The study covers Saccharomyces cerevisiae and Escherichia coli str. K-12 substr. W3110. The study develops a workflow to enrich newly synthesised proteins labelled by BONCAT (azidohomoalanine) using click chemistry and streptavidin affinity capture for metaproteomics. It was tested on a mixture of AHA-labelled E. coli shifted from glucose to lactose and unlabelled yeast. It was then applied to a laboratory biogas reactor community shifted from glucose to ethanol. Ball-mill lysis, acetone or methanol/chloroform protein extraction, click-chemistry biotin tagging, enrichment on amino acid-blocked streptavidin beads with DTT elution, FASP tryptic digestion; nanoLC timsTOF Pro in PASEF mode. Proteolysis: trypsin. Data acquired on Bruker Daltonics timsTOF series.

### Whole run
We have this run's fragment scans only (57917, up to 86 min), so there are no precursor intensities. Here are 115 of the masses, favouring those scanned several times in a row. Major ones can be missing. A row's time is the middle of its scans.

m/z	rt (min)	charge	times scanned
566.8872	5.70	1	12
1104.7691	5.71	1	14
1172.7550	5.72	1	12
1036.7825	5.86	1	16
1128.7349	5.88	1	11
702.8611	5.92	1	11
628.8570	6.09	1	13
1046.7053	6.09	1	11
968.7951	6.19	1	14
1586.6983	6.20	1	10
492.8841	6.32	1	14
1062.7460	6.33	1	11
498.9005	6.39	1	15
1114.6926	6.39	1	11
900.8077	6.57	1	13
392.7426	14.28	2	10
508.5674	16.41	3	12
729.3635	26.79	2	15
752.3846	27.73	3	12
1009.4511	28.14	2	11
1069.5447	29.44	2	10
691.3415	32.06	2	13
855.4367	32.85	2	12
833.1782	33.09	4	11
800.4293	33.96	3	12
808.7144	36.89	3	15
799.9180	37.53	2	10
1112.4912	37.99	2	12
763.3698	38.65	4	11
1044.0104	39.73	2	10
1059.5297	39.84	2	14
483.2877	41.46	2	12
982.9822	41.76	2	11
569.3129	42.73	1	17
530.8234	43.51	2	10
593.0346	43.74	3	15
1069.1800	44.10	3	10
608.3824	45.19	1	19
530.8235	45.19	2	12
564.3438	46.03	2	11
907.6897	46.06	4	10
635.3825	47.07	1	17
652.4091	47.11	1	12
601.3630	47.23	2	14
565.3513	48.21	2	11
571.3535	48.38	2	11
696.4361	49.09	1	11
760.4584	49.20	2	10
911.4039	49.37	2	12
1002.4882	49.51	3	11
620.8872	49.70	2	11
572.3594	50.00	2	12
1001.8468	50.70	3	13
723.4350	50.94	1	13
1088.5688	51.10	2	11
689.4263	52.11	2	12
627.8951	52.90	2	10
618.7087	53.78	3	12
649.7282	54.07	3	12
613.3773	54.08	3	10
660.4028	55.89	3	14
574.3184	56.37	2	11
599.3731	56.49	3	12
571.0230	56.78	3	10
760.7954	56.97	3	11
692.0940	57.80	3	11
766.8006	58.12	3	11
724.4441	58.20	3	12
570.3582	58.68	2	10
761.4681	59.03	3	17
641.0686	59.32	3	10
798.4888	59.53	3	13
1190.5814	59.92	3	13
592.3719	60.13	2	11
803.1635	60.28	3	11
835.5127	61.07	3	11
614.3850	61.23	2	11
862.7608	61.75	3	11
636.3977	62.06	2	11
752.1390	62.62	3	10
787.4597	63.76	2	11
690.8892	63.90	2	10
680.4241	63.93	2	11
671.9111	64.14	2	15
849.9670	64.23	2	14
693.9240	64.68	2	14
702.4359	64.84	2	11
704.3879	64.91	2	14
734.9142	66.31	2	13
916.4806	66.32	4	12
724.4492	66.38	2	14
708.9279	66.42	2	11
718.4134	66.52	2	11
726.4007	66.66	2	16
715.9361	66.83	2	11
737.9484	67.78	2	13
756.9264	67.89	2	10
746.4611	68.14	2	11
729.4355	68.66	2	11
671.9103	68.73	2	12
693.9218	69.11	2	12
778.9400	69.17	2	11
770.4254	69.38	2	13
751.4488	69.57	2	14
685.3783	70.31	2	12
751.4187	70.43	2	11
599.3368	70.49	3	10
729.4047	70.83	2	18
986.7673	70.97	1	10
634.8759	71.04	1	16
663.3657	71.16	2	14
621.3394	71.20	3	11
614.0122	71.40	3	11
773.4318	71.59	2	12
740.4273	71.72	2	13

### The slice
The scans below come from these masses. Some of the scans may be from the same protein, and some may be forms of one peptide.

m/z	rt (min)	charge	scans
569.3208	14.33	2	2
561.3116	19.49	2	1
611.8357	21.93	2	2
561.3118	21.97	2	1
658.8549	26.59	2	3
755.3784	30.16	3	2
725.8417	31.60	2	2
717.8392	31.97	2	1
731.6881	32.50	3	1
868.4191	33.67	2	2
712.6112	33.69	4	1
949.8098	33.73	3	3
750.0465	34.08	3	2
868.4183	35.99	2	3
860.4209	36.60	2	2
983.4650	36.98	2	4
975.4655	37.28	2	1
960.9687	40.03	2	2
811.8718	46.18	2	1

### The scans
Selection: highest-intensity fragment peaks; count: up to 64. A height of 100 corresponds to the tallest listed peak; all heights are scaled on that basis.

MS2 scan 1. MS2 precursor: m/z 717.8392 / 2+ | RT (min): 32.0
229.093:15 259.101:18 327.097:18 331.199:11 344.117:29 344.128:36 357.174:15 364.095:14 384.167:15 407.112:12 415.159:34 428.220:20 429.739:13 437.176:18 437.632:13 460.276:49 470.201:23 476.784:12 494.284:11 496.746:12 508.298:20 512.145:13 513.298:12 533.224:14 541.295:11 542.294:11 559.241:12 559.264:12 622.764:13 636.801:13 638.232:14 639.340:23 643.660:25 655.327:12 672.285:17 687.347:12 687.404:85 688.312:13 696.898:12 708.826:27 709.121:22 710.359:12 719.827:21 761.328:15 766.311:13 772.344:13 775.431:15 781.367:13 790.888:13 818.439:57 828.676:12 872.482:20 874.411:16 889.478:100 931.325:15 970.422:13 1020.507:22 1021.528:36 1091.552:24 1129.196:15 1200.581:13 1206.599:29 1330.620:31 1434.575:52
Match: NNDAMAMGAVEALK
Confidence: 0.99
Protein: D-galactose/methyl-galactoside binding periplasmic protein MglB (mglB, P0AEE5)
What each peak is:
460.276,y_4
687.404,y_7
818.439,y_8
889.478,y_9
1020.507,y_10
1091.552,y_11
1206.599,y_12
229.093,b_2
344.117,b_3
415.159,b_4
327.097,b_3-NH3
708.826,prec-H2O++
357.174,int. GAVE

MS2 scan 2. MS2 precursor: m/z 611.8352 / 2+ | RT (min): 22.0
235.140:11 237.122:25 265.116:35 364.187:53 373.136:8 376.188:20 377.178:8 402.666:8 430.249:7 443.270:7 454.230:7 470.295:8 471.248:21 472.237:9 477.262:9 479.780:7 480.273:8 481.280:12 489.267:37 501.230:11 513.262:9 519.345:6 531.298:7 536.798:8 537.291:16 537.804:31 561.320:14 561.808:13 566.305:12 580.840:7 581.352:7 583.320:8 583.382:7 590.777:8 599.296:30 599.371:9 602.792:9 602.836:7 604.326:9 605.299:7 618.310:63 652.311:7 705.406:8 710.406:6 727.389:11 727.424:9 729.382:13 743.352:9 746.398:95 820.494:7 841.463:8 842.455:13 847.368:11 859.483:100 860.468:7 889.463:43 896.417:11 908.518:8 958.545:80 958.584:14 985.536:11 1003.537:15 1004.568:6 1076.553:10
Match: TYVIKELNDK
Confidence: 0.99
Protein: D-galactose/methyl-galactoside binding periplasmic protein MglB (mglB, P0AEE5)
What each peak is:
376.188,y_3
489.267,y_4
618.310,y_5
746.398,y_6
859.483,y_7
430.249,y_7++
958.545,y_8
479.780,y_8++
561.320,y_9++
265.116,b_2
364.187,b_3
477.262,b_4
481.280,b_8++
1076.553,b_9
471.248,y_4-H2O
472.237,y_4-NH3
729.382,y_6-NH3
841.463,y_7-H2O
842.455,y_7-NH3
237.122,a_2
602.836,prec-H2O++
470.295,int. VIKE

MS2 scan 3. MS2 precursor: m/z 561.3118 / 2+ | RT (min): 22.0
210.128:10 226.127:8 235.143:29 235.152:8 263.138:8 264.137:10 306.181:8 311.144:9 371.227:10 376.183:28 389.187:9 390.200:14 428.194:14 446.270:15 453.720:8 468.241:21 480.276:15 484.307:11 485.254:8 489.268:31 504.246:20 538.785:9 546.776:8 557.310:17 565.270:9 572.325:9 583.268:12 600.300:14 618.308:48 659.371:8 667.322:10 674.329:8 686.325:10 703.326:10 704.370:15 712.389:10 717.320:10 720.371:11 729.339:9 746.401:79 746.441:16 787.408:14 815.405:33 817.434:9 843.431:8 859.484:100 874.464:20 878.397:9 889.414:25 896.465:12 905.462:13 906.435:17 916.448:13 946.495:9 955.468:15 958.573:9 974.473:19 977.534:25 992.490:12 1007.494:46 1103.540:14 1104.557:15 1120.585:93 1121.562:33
Compared with scan 2, the neutral mass is about 101.05 Da lighter. The peaks in common include that scan's y_3, y_4, y_5, y_6 and y_7. Shifted by that mass: scan 2's b_3 to 263.138 (b_2 here).
Match: YVIKELNDK
Confidence: 0.99
Protein: D-galactose/methyl-galactoside binding periplasmic protein MglB (mglB, P0AEE5)
What each peak is:
376.183,y_3
489.268,y_4
618.308,y_5
746.401,y_6
859.484,y_7
958.573,y_8
263.138,b_2
746.441,b_6
600.300,y_5-H2O
235.143,a_2
371.227,int. IKE

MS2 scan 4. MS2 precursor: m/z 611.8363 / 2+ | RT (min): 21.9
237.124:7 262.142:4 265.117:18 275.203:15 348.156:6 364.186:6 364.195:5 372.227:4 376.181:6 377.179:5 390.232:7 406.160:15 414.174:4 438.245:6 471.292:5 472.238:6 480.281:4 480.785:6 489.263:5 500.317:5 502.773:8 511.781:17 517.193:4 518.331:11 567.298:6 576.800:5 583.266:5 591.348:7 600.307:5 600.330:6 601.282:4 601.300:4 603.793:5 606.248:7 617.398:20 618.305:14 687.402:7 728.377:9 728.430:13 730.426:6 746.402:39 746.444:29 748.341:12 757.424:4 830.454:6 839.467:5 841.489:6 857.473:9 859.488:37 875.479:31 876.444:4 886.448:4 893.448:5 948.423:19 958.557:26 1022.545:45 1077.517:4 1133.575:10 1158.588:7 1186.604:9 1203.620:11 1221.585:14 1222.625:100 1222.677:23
Same precursor as scan 2 and at about the same time. Recurring here: that scan's b_2, b_3, y_3, y_4, y_5, y_6, y_7 and y_8.
Match: TYVIKELNDK
Confidence: 0.99
Protein: D-galactose/methyl-galactoside binding periplasmic protein MglB (mglB, P0AEE5)
What each peak is:
262.142,y_2
376.181,y_3
489.263,y_4
618.305,y_5
746.402,y_6
859.488,y_7
958.557,y_8
265.117,b_2
364.186,b_3
472.238,y_4-NH3
600.307,y_5-H2O
601.282,y_5-NH3
841.489,y_7-H2O
830.454,b_7-NH3
237.124,a_2

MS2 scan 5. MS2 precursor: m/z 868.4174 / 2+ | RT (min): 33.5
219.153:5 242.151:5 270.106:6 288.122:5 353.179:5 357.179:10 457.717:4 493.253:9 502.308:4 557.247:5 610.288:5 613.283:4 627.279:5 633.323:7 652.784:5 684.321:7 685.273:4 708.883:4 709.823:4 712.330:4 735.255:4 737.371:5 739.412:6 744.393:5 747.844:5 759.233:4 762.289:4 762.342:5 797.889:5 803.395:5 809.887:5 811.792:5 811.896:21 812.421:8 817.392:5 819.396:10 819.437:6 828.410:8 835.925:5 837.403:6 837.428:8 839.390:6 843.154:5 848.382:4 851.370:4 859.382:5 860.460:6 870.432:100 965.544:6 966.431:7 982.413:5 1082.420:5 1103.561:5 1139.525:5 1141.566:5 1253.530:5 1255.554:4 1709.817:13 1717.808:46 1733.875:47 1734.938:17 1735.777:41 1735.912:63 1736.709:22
Match: QLQLDTAM[Oxidation]WDTAQAK
Confidence: 0.35
Protein: D-galactose/methyl-galactoside binding periplasmic protein MglB (mglB, P0AEE5), if the peptide is right
What each peak is:
633.323,y_6
819.396,y_7
966.431,y_8
1253.530,y_11
627.279,y_11++
747.844,y_13++
242.151,b_2
353.179,b_3-NH3

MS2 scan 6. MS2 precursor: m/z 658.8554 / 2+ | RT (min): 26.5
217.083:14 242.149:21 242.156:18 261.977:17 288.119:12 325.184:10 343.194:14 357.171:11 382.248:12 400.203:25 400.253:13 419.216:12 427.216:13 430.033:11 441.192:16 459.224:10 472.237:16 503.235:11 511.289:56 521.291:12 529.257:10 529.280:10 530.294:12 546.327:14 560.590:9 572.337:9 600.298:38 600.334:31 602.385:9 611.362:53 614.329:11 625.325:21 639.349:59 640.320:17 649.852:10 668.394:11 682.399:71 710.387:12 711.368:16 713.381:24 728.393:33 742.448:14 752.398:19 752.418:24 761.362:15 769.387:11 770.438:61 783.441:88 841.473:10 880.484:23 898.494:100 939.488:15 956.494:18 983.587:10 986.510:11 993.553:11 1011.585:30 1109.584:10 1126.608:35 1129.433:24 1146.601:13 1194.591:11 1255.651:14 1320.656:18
Match: GIKTEQLQLDTA
Confidence: 0.99
Protein: D-galactose/methyl-galactoside binding periplasmic protein MglB (mglB, P0AEE5)
What each peak is:
419.216,y_4
1146.601,y_10
400.253,b_4
770.438,b_7
898.494,b_8
1011.585,b_9
1126.608,b_10
614.329,b_11++
288.119,y_3-H2O
529.257,y_5-H2O
382.248,b_4-H2O
511.289,b_5-H2O
639.349,b_6-H2O
640.320,b_6-NH3
752.418,b_7-H2O
880.484,b_8-H2O
993.553,b_9-H2O
1109.584,b_10-NH3
742.448,a_7
983.587,a_9
649.852,prec-H2O++
472.237,int. TEQL

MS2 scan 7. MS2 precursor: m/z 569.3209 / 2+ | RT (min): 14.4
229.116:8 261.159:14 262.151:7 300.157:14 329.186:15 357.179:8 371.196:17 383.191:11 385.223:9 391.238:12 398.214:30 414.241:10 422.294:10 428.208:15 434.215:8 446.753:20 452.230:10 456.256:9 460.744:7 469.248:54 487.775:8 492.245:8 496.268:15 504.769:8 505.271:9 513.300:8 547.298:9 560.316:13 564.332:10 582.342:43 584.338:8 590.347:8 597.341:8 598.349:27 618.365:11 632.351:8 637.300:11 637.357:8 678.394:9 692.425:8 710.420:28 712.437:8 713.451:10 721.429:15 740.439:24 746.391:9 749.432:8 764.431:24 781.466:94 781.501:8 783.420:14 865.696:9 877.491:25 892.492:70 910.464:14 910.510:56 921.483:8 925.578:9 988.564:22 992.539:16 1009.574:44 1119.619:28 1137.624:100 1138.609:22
Match: GAVEALKAHNK
Confidence: 0.99
Protein: D-galactose/methyl-galactoside binding periplasmic protein MglB (mglB, P0AEE5)
What each peak is:
261.159,y_2
398.214,y_3
469.248,y_4
597.341,y_5
710.420,y_6
781.466,y_7
391.238,y_7++
910.510,y_8
1009.574,y_9
357.179,b_4
428.208,b_5
740.439,b_8
877.491,b_9
496.268,b_10++
452.230,y_4-NH3
764.431,y_7-NH3
892.492,y_8-H2O
446.753,y_8-H2O++
992.539,y_9-NH3
712.437,a_8
560.316,prec-H2O++
229.116,int. VE
300.157,int. AVE

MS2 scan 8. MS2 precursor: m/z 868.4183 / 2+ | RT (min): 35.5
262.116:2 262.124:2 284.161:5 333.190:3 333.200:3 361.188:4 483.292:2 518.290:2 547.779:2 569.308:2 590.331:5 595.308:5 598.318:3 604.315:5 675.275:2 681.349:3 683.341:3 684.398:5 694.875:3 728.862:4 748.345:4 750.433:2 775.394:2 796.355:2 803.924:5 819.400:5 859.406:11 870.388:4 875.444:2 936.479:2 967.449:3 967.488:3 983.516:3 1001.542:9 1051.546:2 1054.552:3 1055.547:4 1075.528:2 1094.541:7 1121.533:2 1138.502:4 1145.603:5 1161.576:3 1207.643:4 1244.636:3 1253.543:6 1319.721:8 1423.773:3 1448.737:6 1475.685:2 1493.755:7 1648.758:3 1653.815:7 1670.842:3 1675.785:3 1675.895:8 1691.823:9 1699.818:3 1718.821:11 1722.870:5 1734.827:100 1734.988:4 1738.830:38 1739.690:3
Match: QLQLDTAM[Oxidation]WDTAQAK
Confidence: 0.50
Protein: D-galactose/methyl-galactoside binding periplasmic protein MglB (mglB, P0AEE5), if the peptide is right
What each peak is:
518.290,y_5
819.400,y_7
1138.502,y_10
1253.543,y_11
483.292,b_4
598.318,b_5
681.349,b_6-H2O
859.406,prec-H2O++

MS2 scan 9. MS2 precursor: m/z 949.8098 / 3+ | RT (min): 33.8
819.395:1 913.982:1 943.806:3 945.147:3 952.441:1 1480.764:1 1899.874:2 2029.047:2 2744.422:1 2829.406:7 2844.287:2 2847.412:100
Match: ELNDKGIKTEQLQLDTAMWDTAQAK
Confidence: 0.60
Protein: D-galactose/methyl-galactoside binding periplasmic protein MglB (mglB, P0AEE5), if the peptide is right
What each peak is:
819.395,y_7
913.982,b_16++
2029.047,b_18
1480.764,b_13-NH3
943.806,prec-H2O+++
2847.412,prec

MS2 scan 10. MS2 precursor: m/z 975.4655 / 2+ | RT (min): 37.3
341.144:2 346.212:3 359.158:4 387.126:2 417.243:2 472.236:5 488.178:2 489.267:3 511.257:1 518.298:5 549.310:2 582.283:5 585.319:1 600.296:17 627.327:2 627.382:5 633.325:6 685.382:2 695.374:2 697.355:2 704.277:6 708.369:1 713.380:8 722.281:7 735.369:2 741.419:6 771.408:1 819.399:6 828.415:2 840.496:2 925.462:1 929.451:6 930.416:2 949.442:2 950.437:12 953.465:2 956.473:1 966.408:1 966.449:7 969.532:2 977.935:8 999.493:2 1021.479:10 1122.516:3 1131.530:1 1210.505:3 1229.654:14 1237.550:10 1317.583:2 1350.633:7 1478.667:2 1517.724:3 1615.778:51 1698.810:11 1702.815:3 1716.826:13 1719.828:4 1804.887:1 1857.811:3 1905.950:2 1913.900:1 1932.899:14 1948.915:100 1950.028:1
Match: TEQLQLDTAMWDTAQAK
Confidence: 0.99
Protein: D-galactose/methyl-galactoside binding periplasmic protein MglB (mglB, P0AEE5)
What each peak is:
346.212,y_3
417.243,y_4
518.298,y_5
633.325,y_6
819.399,y_7
950.437,y_8
1021.479,y_9
1122.516,y_10
1237.550,y_11
1350.633,y_12
1478.667,y_13
1719.828,y_15
359.158,b_3
472.236,b_4
600.296,b_5
713.380,b_6
828.415,b_7
929.451,b_8
1131.530,b_10
1702.815,y_15-NH3
341.144,b_3-H2O
582.283,b_5-H2O
695.374,b_6-H2O
685.382,a_6
966.449,prec-H2O++

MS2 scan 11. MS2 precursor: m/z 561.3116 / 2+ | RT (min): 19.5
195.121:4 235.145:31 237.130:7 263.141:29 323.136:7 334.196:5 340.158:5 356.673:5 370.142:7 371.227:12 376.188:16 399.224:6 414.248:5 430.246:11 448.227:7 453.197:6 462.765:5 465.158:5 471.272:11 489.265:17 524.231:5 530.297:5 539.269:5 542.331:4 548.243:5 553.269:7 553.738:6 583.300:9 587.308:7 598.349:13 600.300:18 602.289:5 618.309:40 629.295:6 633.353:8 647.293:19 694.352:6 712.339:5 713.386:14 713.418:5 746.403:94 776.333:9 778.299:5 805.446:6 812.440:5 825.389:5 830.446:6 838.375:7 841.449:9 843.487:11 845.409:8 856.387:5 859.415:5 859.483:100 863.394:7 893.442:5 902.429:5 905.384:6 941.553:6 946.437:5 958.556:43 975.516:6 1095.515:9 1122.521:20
Same precursor as scan 3, but 2 min earlier. Recurring here: that scan's b_2, y_3, y_4, y_5, y_6, y_7 and y_8.
Match: YVIKELNDK
Confidence: 0.99
Protein: D-galactose/methyl-galactoside binding periplasmic protein MglB (mglB, P0AEE5)
What each peak is:
376.188,y_3
489.265,y_4
618.309,y_5
746.403,y_6
859.483,y_7
430.246,y_7++
958.556,y_8
263.141,b_2
633.353,b_5
975.516,b_8
600.300,y_5-H2O
471.272,y_8-NH3++
235.145,a_2
371.227,int. IKE

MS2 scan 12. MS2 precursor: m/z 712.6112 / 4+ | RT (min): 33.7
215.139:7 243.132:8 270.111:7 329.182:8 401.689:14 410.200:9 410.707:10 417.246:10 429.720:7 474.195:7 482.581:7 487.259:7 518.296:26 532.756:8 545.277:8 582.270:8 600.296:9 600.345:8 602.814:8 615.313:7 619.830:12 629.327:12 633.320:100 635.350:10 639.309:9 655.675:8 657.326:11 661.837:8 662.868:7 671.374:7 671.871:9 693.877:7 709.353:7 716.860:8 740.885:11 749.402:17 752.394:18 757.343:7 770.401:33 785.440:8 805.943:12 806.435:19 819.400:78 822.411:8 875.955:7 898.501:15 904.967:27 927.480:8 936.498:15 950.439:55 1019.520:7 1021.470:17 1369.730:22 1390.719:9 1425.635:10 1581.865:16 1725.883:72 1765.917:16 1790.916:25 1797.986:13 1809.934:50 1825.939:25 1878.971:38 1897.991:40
Relative to scan 10, this peptide measures about 897.50 Da heavier. Shared peaks include that scan's y_4, y_5, y_6, y_7, y_8 and y_9. Shifted by that mass: that scan's b_4 to 1369.730 (b_12 here), b_7 to 1725.883 (b_15 here).
Match: ELNDKGIKTEQLQLDTAMWDTAQAK
Confidence: 0.99
Protein: D-galactose/methyl-galactoside binding periplasmic protein MglB (mglB, P0AEE5)
What each peak is:
417.246,y_4
518.296,y_5
633.320,y_6
819.400,y_7
410.200,y_7++
950.439,y_8
1021.470,y_9
243.132,b_2
600.296,b_5
657.326,b_6
770.401,b_7
898.501,b_8
1369.730,b_12
749.402,b_13++
805.943,b_14++
1725.883,b_15
1897.991,b_17
615.313,y_6-H2O
401.689,y_7-NH3++
639.309,b_6-H2O
752.394,b_7-H2O
619.830,b_11-H2O++
740.885,b_13-NH3++
1809.934,b_16-NH3
904.967,b_16-H2O++
215.139,a_2
329.182,a_3
629.327,a_6
474.195,int. WDTA

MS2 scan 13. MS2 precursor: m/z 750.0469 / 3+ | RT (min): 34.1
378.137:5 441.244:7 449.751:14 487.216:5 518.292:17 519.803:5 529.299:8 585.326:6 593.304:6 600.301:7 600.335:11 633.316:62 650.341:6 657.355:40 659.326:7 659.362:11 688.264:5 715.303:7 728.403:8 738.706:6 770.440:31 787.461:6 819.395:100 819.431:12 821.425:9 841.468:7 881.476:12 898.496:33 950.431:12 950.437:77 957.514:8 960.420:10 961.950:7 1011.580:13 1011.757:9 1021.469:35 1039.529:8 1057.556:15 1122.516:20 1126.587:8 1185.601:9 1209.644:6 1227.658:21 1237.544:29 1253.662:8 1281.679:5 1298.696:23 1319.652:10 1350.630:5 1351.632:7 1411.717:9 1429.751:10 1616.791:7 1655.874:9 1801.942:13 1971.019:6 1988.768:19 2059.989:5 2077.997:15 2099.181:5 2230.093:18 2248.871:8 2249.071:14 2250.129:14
Against scan 10, the neutral mass is about 298.20 Da heavier. Recurring here: that scan's y_5, y_6, y_7, y_8, y_9, y_10, y_11 and y_12. Shifted by that mass: that scan's b_3 to 657.355 (b_6 here), b_4 to 770.440 (b_7 here), b_5 to 898.496 (b_8 here), b_6 to 1011.580 (b_9 here), b_8 to 1227.658 (b_11 here).
Match: GIKTEQLQLDTAMWDTAQAK
Confidence: 0.99
Protein: D-galactose/methyl-galactoside binding periplasmic protein MglB (mglB, P0AEE5)
What each peak is:
518.292,y_5
633.316,y_6
819.395,y_7
950.437,y_8
1021.469,y_9
1122.516,y_10
1237.544,y_11
1350.630,y_12
2077.997,y_18
1039.529,y_18++
529.299,b_5
657.355,b_6
770.440,b_7
898.496,b_8
449.751,b_8++
1011.580,b_9
1227.658,b_11
1298.696,b_12
1429.751,b_13
2059.989,y_18-H2O
881.476,b_8-NH3
441.244,b_8-NH3++
1209.644,b_11-H2O
1281.679,b_12-NH3
1411.717,b_13-H2O
1351.632,y_12 M+1

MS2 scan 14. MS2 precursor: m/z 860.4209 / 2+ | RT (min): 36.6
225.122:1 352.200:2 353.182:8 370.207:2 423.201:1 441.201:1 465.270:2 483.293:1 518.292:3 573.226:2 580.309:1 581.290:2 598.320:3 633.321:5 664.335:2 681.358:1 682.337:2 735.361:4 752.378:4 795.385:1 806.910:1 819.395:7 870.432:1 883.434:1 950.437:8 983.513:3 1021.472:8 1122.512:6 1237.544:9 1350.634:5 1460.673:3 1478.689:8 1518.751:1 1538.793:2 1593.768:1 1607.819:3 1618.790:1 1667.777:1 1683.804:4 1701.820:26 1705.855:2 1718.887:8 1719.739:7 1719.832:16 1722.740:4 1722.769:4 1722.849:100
Compared with scan 10, the neutral mass is about 230.09 Da lighter. Shared peaks include scan 10's y_6, y_7, y_8, y_9, y_10, y_11, y_12 and y_13. Moved by the same mass: that scan's b_5 to 370.207 (b_3 here), b_6 to 483.293 (b_4 here), b_7 to 598.320 (b_5 here).
Match: QLQLDTAMWDTAQAK
Confidence: 0.99
Protein: D-galactose/methyl-galactoside binding periplasmic protein MglB (mglB, P0AEE5)
What each peak is:
518.292,y_5
633.321,y_6
819.395,y_7
950.437,y_8
1021.472,y_9
1122.512,y_10
1237.544,y_11
1350.634,y_12
1478.689,y_13
370.207,b_3
483.293,b_4
598.320,b_5
1460.673,y_13-H2O
225.122,b_2-NH3
352.200,b_3-H2O
353.182,b_3-NH3
580.309,b_5-H2O
581.290,b_5-NH3
681.358,b_6-H2O
682.337,b_6-NH3
883.434,b_8-H2O
1719.832,prec

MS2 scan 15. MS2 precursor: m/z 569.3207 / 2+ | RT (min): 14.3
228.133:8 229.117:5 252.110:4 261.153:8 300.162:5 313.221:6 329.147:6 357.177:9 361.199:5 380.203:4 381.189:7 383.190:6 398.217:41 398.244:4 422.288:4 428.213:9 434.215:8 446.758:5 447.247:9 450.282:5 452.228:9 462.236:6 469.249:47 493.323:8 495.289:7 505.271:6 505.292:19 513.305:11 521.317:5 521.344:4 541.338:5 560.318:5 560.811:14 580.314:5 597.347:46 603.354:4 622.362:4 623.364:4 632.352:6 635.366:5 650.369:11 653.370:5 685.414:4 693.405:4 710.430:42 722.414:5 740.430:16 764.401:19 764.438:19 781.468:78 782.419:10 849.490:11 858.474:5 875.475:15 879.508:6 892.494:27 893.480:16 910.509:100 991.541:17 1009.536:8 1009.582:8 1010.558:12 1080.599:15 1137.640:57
Same precursor as scan 7 and at about the same time. Shared peaks include scan 7's y_2, y_3, y_4, y_5, y_6, y_7, y_8 and y_9.
Match: GAVEALKAHNK
Confidence: 0.99
Protein: D-galactose/methyl-galactoside binding periplasmic protein MglB (mglB, P0AEE5)
What each peak is:
261.153,y_2
398.217,y_3
469.249,y_4
597.347,y_5
710.430,y_6
781.468,y_7
910.509,y_8
1009.582,y_9
505.292,y_9++
1080.599,y_10
228.133,b_3
357.177,b_4
428.213,b_5
740.430,b_8
991.541,b_10
380.203,y_3-H2O
381.189,y_3-NH3
452.228,y_4-NH3
580.314,y_5-NH3
693.405,y_6-NH3
764.438,y_7-NH3
892.494,y_8-H2O
893.480,y_8-NH3
446.758,y_8-H2O++
447.247,y_8-NH3++
722.414,b_8-H2O
560.318,prec-H2O++
560.811,prec-NH3++
1137.640,prec
229.117,int. VE
252.110,int. HN
313.221,int. ALK
450.282,int. LKAH

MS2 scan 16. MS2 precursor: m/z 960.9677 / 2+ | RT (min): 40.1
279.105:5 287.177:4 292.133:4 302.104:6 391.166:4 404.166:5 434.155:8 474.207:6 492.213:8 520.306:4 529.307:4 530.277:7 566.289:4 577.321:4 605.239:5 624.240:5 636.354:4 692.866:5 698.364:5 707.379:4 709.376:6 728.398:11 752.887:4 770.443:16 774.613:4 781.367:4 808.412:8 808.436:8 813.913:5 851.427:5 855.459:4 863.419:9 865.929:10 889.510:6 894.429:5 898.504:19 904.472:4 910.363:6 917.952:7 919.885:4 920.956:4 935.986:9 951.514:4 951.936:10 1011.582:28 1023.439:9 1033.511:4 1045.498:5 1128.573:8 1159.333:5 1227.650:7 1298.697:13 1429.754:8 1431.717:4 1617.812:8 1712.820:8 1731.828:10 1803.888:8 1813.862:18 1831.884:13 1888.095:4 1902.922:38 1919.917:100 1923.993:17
Compared with scan 13, the neutral mass is about 327.20 Da lighter. Shared peaks include scan 13's b_5, b_7, b_8, b_9, b_11, b_12 and b_13. Shifted by that mass: scan 13's y_11 to 910.363 (y_8 here), y_12 to 1023.439 (y_9 here).
Match: GIKTEQLQLDTAMWDTA
Confidence: 0.99
Protein: D-galactose/methyl-galactoside binding periplasmic protein MglB (mglB, P0AEE5)
What each peak is:
492.213,y_4
910.363,y_8
1023.439,y_9
529.307,b_5
770.443,b_7
898.504,b_8
1011.582,b_9
1227.650,b_11
1298.697,b_12
1429.754,b_13
808.412,b_14++
865.929,b_15++
1831.884,b_16
474.207,y_4-H2O
605.239,y_5-H2O
1712.820,b_15-H2O
1813.862,b_16-H2O
1803.888,a_16

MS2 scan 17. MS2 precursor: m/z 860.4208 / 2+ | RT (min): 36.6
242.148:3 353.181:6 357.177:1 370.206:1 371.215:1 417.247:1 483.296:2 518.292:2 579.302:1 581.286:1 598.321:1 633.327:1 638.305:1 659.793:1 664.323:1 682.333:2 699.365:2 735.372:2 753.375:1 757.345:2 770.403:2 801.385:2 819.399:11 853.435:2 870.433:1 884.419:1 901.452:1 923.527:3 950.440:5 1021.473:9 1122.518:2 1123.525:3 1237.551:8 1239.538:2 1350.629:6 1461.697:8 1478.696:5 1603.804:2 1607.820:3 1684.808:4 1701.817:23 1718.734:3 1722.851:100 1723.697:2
The same precursor as scan 14 and at about the same time. Recurring here: that scan's y_6, y_7, y_8, y_9, y_10, y_11, y_12 and y_13.
Match: QLQLDTAMWDTAQAK
Confidence: 0.99
Protein: D-galactose/methyl-galactoside binding periplasmic protein MglB (mglB, P0AEE5)
What each peak is:
417.247,y_4
518.292,y_5
633.327,y_6
819.399,y_7
950.440,y_8
1021.473,y_9
1122.518,y_10
1237.551,y_11
1350.629,y_12
1478.696,y_13
242.148,b_2
370.206,b_3
483.296,b_4
598.321,b_5
699.365,b_6
770.403,b_7
901.452,b_8
801.385,y_7-H2O
353.181,b_3-NH3
581.286,b_5-NH3
682.333,b_6-NH3
753.375,b_7-NH3
884.419,b_8-NH3
357.177,int. QLD
1123.525,y_10 M+1

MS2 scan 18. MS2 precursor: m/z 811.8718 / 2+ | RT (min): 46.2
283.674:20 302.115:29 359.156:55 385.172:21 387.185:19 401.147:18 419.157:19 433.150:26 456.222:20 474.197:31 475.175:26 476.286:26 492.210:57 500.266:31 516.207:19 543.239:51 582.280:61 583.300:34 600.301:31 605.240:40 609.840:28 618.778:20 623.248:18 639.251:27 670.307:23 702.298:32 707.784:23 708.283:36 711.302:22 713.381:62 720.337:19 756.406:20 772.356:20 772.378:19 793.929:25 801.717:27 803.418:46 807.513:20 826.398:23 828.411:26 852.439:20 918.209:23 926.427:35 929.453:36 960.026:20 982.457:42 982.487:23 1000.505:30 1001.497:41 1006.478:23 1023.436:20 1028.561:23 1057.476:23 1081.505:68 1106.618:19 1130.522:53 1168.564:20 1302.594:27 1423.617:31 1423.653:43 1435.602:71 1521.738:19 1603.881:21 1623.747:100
Against scan 16, this peptide measures about 298.19 Da lighter. The peaks in common include scan 16's y_4 and y_9. Shifted by that mass: scan 16's b_8 to 600.301 (b_5 here), b_9 to 713.381 (b_6 here), b_11 to 929.453 (b_8 here), b_12 to 1000.505 (b_9 here).
Match: TEQLQLDTAMWDTA
Confidence: 0.99
Protein: D-galactose/methyl-galactoside binding periplasmic protein MglB (mglB, P0AEE5)
What each peak is:
492.210,y_4
623.248,y_5
1023.436,y_9
359.156,b_3
600.301,b_5
713.381,b_6
828.411,b_7
929.453,b_8
1000.505,b_9
474.197,y_4-H2O
605.240,y_5-H2O
582.280,b_5-H2O
982.487,b_9-H2O
419.157,int. DTAM

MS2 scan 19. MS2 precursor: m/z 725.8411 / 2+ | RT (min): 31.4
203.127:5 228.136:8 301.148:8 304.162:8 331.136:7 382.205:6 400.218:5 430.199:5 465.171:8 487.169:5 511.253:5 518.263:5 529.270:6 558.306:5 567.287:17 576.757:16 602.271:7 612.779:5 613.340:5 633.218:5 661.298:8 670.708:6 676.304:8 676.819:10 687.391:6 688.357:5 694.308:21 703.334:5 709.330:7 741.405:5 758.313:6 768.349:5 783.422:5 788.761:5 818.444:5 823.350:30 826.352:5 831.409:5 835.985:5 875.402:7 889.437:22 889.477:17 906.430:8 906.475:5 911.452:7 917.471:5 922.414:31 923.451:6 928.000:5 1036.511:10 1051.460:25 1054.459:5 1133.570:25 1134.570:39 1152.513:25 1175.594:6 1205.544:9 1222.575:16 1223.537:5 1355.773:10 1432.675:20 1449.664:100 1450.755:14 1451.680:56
Against scan 1, the neutral mass is about 16.00 Da heavier. Shared peaks include scan 1's y_7, y_8 and y_9. Moved by the same mass: that scan's y_10 to 1036.511.
Match: NNDAM[Oxidation]AMGAVEALK
Confidence: 0.75
Protein: D-galactose/methyl-galactoside binding periplasmic protein MglB (mglB, P0AEE5), if the peptide is right
What each peak is:
687.391,y_7
818.444,y_8
889.477,y_9
1036.511,y_10
1222.575,y_12
633.218,b_6
1205.544,y_12-NH3

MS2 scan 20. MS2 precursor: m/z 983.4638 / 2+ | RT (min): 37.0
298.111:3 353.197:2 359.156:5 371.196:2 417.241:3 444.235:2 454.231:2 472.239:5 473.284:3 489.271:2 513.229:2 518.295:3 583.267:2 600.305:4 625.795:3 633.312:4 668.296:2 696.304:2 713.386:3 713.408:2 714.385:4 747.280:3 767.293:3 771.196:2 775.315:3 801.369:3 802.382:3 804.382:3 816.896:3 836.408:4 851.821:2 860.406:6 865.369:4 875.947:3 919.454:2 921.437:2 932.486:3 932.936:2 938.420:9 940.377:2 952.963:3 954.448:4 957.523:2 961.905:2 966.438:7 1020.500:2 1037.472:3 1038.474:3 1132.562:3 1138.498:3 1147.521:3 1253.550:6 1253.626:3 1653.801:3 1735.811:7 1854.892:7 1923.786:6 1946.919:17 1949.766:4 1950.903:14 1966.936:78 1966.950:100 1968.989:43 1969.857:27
Compared with scan 10, the neutral mass is about 16.00 Da heavier. Shared peaks include that scan's b_3, b_4, b_5, b_6, y_4, y_5 and y_6. Moved by the same mass: that scan's b_10 to 1147.521, y_8 to 966.438, y_9 to 1037.472, y_10 to 1138.498, y_11 to 1253.550.
Match: TEQLQLDTAM[Oxidation]WDTAQAK
Confidence: 0.90
Protein: D-galactose/methyl-galactoside binding periplasmic protein MglB (mglB, P0AEE5)
What each peak is:
417.241,y_4
518.295,y_5
633.312,y_6
966.438,y_8
1037.472,y_9
1138.498,y_10
1253.550,y_11
804.382,y_14++
1735.811,y_15
932.936,y_16++
359.156,b_3
472.239,b_4
600.305,b_5
713.386,b_6
1147.521,b_10
802.382,y_7-NH3
454.231,b_4-H2O
583.267,b_5-NH3
1038.474,y_9 M+1

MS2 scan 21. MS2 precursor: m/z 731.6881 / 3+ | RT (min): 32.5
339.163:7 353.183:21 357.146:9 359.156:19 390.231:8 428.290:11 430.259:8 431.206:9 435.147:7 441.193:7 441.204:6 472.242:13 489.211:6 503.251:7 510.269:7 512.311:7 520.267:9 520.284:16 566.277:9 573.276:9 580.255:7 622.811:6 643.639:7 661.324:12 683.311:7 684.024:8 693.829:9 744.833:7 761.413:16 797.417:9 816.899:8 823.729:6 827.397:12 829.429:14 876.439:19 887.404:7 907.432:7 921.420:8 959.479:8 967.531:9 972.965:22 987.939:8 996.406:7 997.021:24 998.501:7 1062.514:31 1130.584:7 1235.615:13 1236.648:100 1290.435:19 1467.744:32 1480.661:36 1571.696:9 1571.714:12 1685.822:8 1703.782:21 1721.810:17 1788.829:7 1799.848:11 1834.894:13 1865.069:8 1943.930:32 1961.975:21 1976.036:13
Compared with scan 10, the neutral mass is about 243.13 Da heavier. Recurring here: scan 10's b_3 and b_4. Shifted by that mass: scan 10's y_5 to 761.413 (y_7 here), y_6 to 876.439 (y_8 here), y_7 to 1062.514 (y_9 here), y_11 to 1480.661 (y_13 here), y_13 to 1721.810 (y_15 here).
Match: TEQLQLDTAMWDTAQAKDK
Confidence: 0.90
Protein: D-galactose/methyl-galactoside binding periplasmic protein MglB (mglB, P0AEE5)
What each peak is:
390.231,y_3
761.413,y_7
876.439,y_8
1062.514,y_9
1480.661,y_13
1721.810,y_15
1834.894,y_16
359.156,b_3
472.242,b_4
1703.782,y_15-H2O
972.965,y_17-H2O++

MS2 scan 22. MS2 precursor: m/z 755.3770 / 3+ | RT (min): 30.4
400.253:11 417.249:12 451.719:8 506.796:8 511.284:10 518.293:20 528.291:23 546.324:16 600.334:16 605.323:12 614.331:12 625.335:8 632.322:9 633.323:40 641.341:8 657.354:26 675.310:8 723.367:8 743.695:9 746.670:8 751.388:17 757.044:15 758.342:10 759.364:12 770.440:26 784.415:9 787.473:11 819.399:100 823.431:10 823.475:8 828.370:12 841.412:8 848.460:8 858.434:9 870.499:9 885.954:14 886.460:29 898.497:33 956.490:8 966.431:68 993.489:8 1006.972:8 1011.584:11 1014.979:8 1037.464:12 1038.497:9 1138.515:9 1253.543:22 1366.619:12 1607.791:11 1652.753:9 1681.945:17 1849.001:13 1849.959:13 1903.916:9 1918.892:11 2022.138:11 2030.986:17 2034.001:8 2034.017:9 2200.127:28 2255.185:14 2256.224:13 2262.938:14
Compared with scan 13, this peptide measures about 15.99 Da heavier. The peaks in common include that scan's b_6, b_7, b_8, b_9, y_5, y_6 and y_7. Shifted by that mass: that scan's y_8 to 966.431, y_9 to 1037.464, y_10 to 1138.515, y_11 to 1253.543, y_12 to 1366.619.
Match: GIKTEQLQLDTAM[Oxidation]WDTAQAK
Confidence: 0.99
Protein: D-galactose/methyl-galactoside binding periplasmic protein MglB (mglB, P0AEE5)
What each peak is:
417.249,y_4
518.293,y_5
633.323,y_6
819.399,y_7
966.431,y_8
1037.464,y_9
1138.515,y_10
1253.543,y_11
1366.619,y_12
1607.791,y_14
400.253,b_4
657.354,b_6
770.440,b_7
898.497,b_8
1011.584,b_9
614.331,b_11++
723.367,b_13++
1918.892,b_17
675.310,y_12-NH3++
1038.497,y_18-H2O++
511.284,b_5-H2O
605.323,b_11-H2O++
641.341,b_12-NH3++
1014.979,b_18-H2O++
870.499,a_8

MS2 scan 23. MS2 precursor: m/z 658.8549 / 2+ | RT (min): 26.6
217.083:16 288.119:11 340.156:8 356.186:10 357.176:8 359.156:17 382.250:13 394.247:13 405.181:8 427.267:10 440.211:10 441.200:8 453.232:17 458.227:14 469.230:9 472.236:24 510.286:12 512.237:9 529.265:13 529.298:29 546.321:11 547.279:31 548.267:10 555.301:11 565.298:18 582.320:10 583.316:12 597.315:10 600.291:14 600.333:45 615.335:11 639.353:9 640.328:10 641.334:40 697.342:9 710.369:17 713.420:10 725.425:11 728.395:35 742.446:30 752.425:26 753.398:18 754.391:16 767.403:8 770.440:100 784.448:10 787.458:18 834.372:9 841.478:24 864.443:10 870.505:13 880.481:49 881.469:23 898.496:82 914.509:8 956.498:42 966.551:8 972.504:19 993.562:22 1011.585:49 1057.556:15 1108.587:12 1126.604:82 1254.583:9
Same precursor as scan 6 and at about the same time. Shared peaks include that scan's b_7, b_8, b_9 and b_10.
Match: GIKTEQLQLDTA
Confidence: 0.85
Protein: D-galactose/methyl-galactoside binding periplasmic protein MglB (mglB, P0AEE5)
What each peak is:
547.279,y_5
529.298,b_5
770.440,b_7
898.496,b_8
1011.585,b_9
1126.604,b_10
288.119,y_3-H2O
529.265,y_5-H2O
565.298,y_10-NH3++
382.250,b_4-H2O
639.353,b_6-H2O
640.328,b_6-NH3
752.425,b_7-H2O
880.481,b_8-H2O
881.469,b_8-NH3
993.562,b_9-H2O
1108.587,b_10-H2O
555.301,b_10-NH3++
742.446,a_7
870.505,a_8
217.083,int. DT
357.176,int. QLD
359.156,int. TEQ
458.227,int. QLDT
472.236,int. TEQL

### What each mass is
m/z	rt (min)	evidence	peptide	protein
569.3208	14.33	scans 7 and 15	GAVEALKAHNK	mglB
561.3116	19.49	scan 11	YVIKELNDK	mglB
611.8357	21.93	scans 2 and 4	TYVIKELNDK	mglB
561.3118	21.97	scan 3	YVIKELNDK	mglB
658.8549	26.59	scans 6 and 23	GIKTEQLQLDTA	mglB
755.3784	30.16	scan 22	GIKTEQLQLDTAM[Oxidation]WDTAQAK	mglB
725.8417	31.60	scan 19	NNDAM[Oxidation]AMGAVEALK (uncertain)	mglB, if the peptide is right
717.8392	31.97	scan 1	NNDAMAMGAVEALK	mglB
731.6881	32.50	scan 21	TEQLQLDTAMWDTAQAKDK	mglB
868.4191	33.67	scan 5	QLQLDTAM[Oxidation]WDTAQAK (only a guess)	mglB, if the peptide is right
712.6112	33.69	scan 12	ELNDKGIKTEQLQLDTAMWDTAQAK	mglB
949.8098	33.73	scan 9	ELNDKGIKTEQLQLDTAMWDTAQAK (uncertain)	mglB, if the peptide is right
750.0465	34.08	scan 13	GIKTEQLQLDTAMWDTAQAK	mglB
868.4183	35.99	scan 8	QLQLDTAM[Oxidation]WDTAQAK (uncertain)	mglB, if the peptide is right
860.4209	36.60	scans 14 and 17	QLQLDTAMWDTAQAK	mglB
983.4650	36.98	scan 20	TEQLQLDTAM[Oxidation]WDTAQAK	mglB
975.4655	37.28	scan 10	TEQLQLDTAMWDTAQAK	mglB
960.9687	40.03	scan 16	GIKTEQLQLDTAMWDTA	mglB
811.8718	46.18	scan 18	TEQLQLDTAMWDTA	mglB

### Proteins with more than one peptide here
- Scans 1, 2, 3, 4, 6, 7, 10, 11, 12, 13, 14, 15, 16, 17, 18, 20, 21, 22 and 23: 12 peptides of D-galactose/methyl-galactoside binding periplasmic protein MglB (mglB, P0AEE5). These scans cover residues 183-214 and 233-250 of its 332 residues. Scans 5, 8, 9 and 19 may belong here too.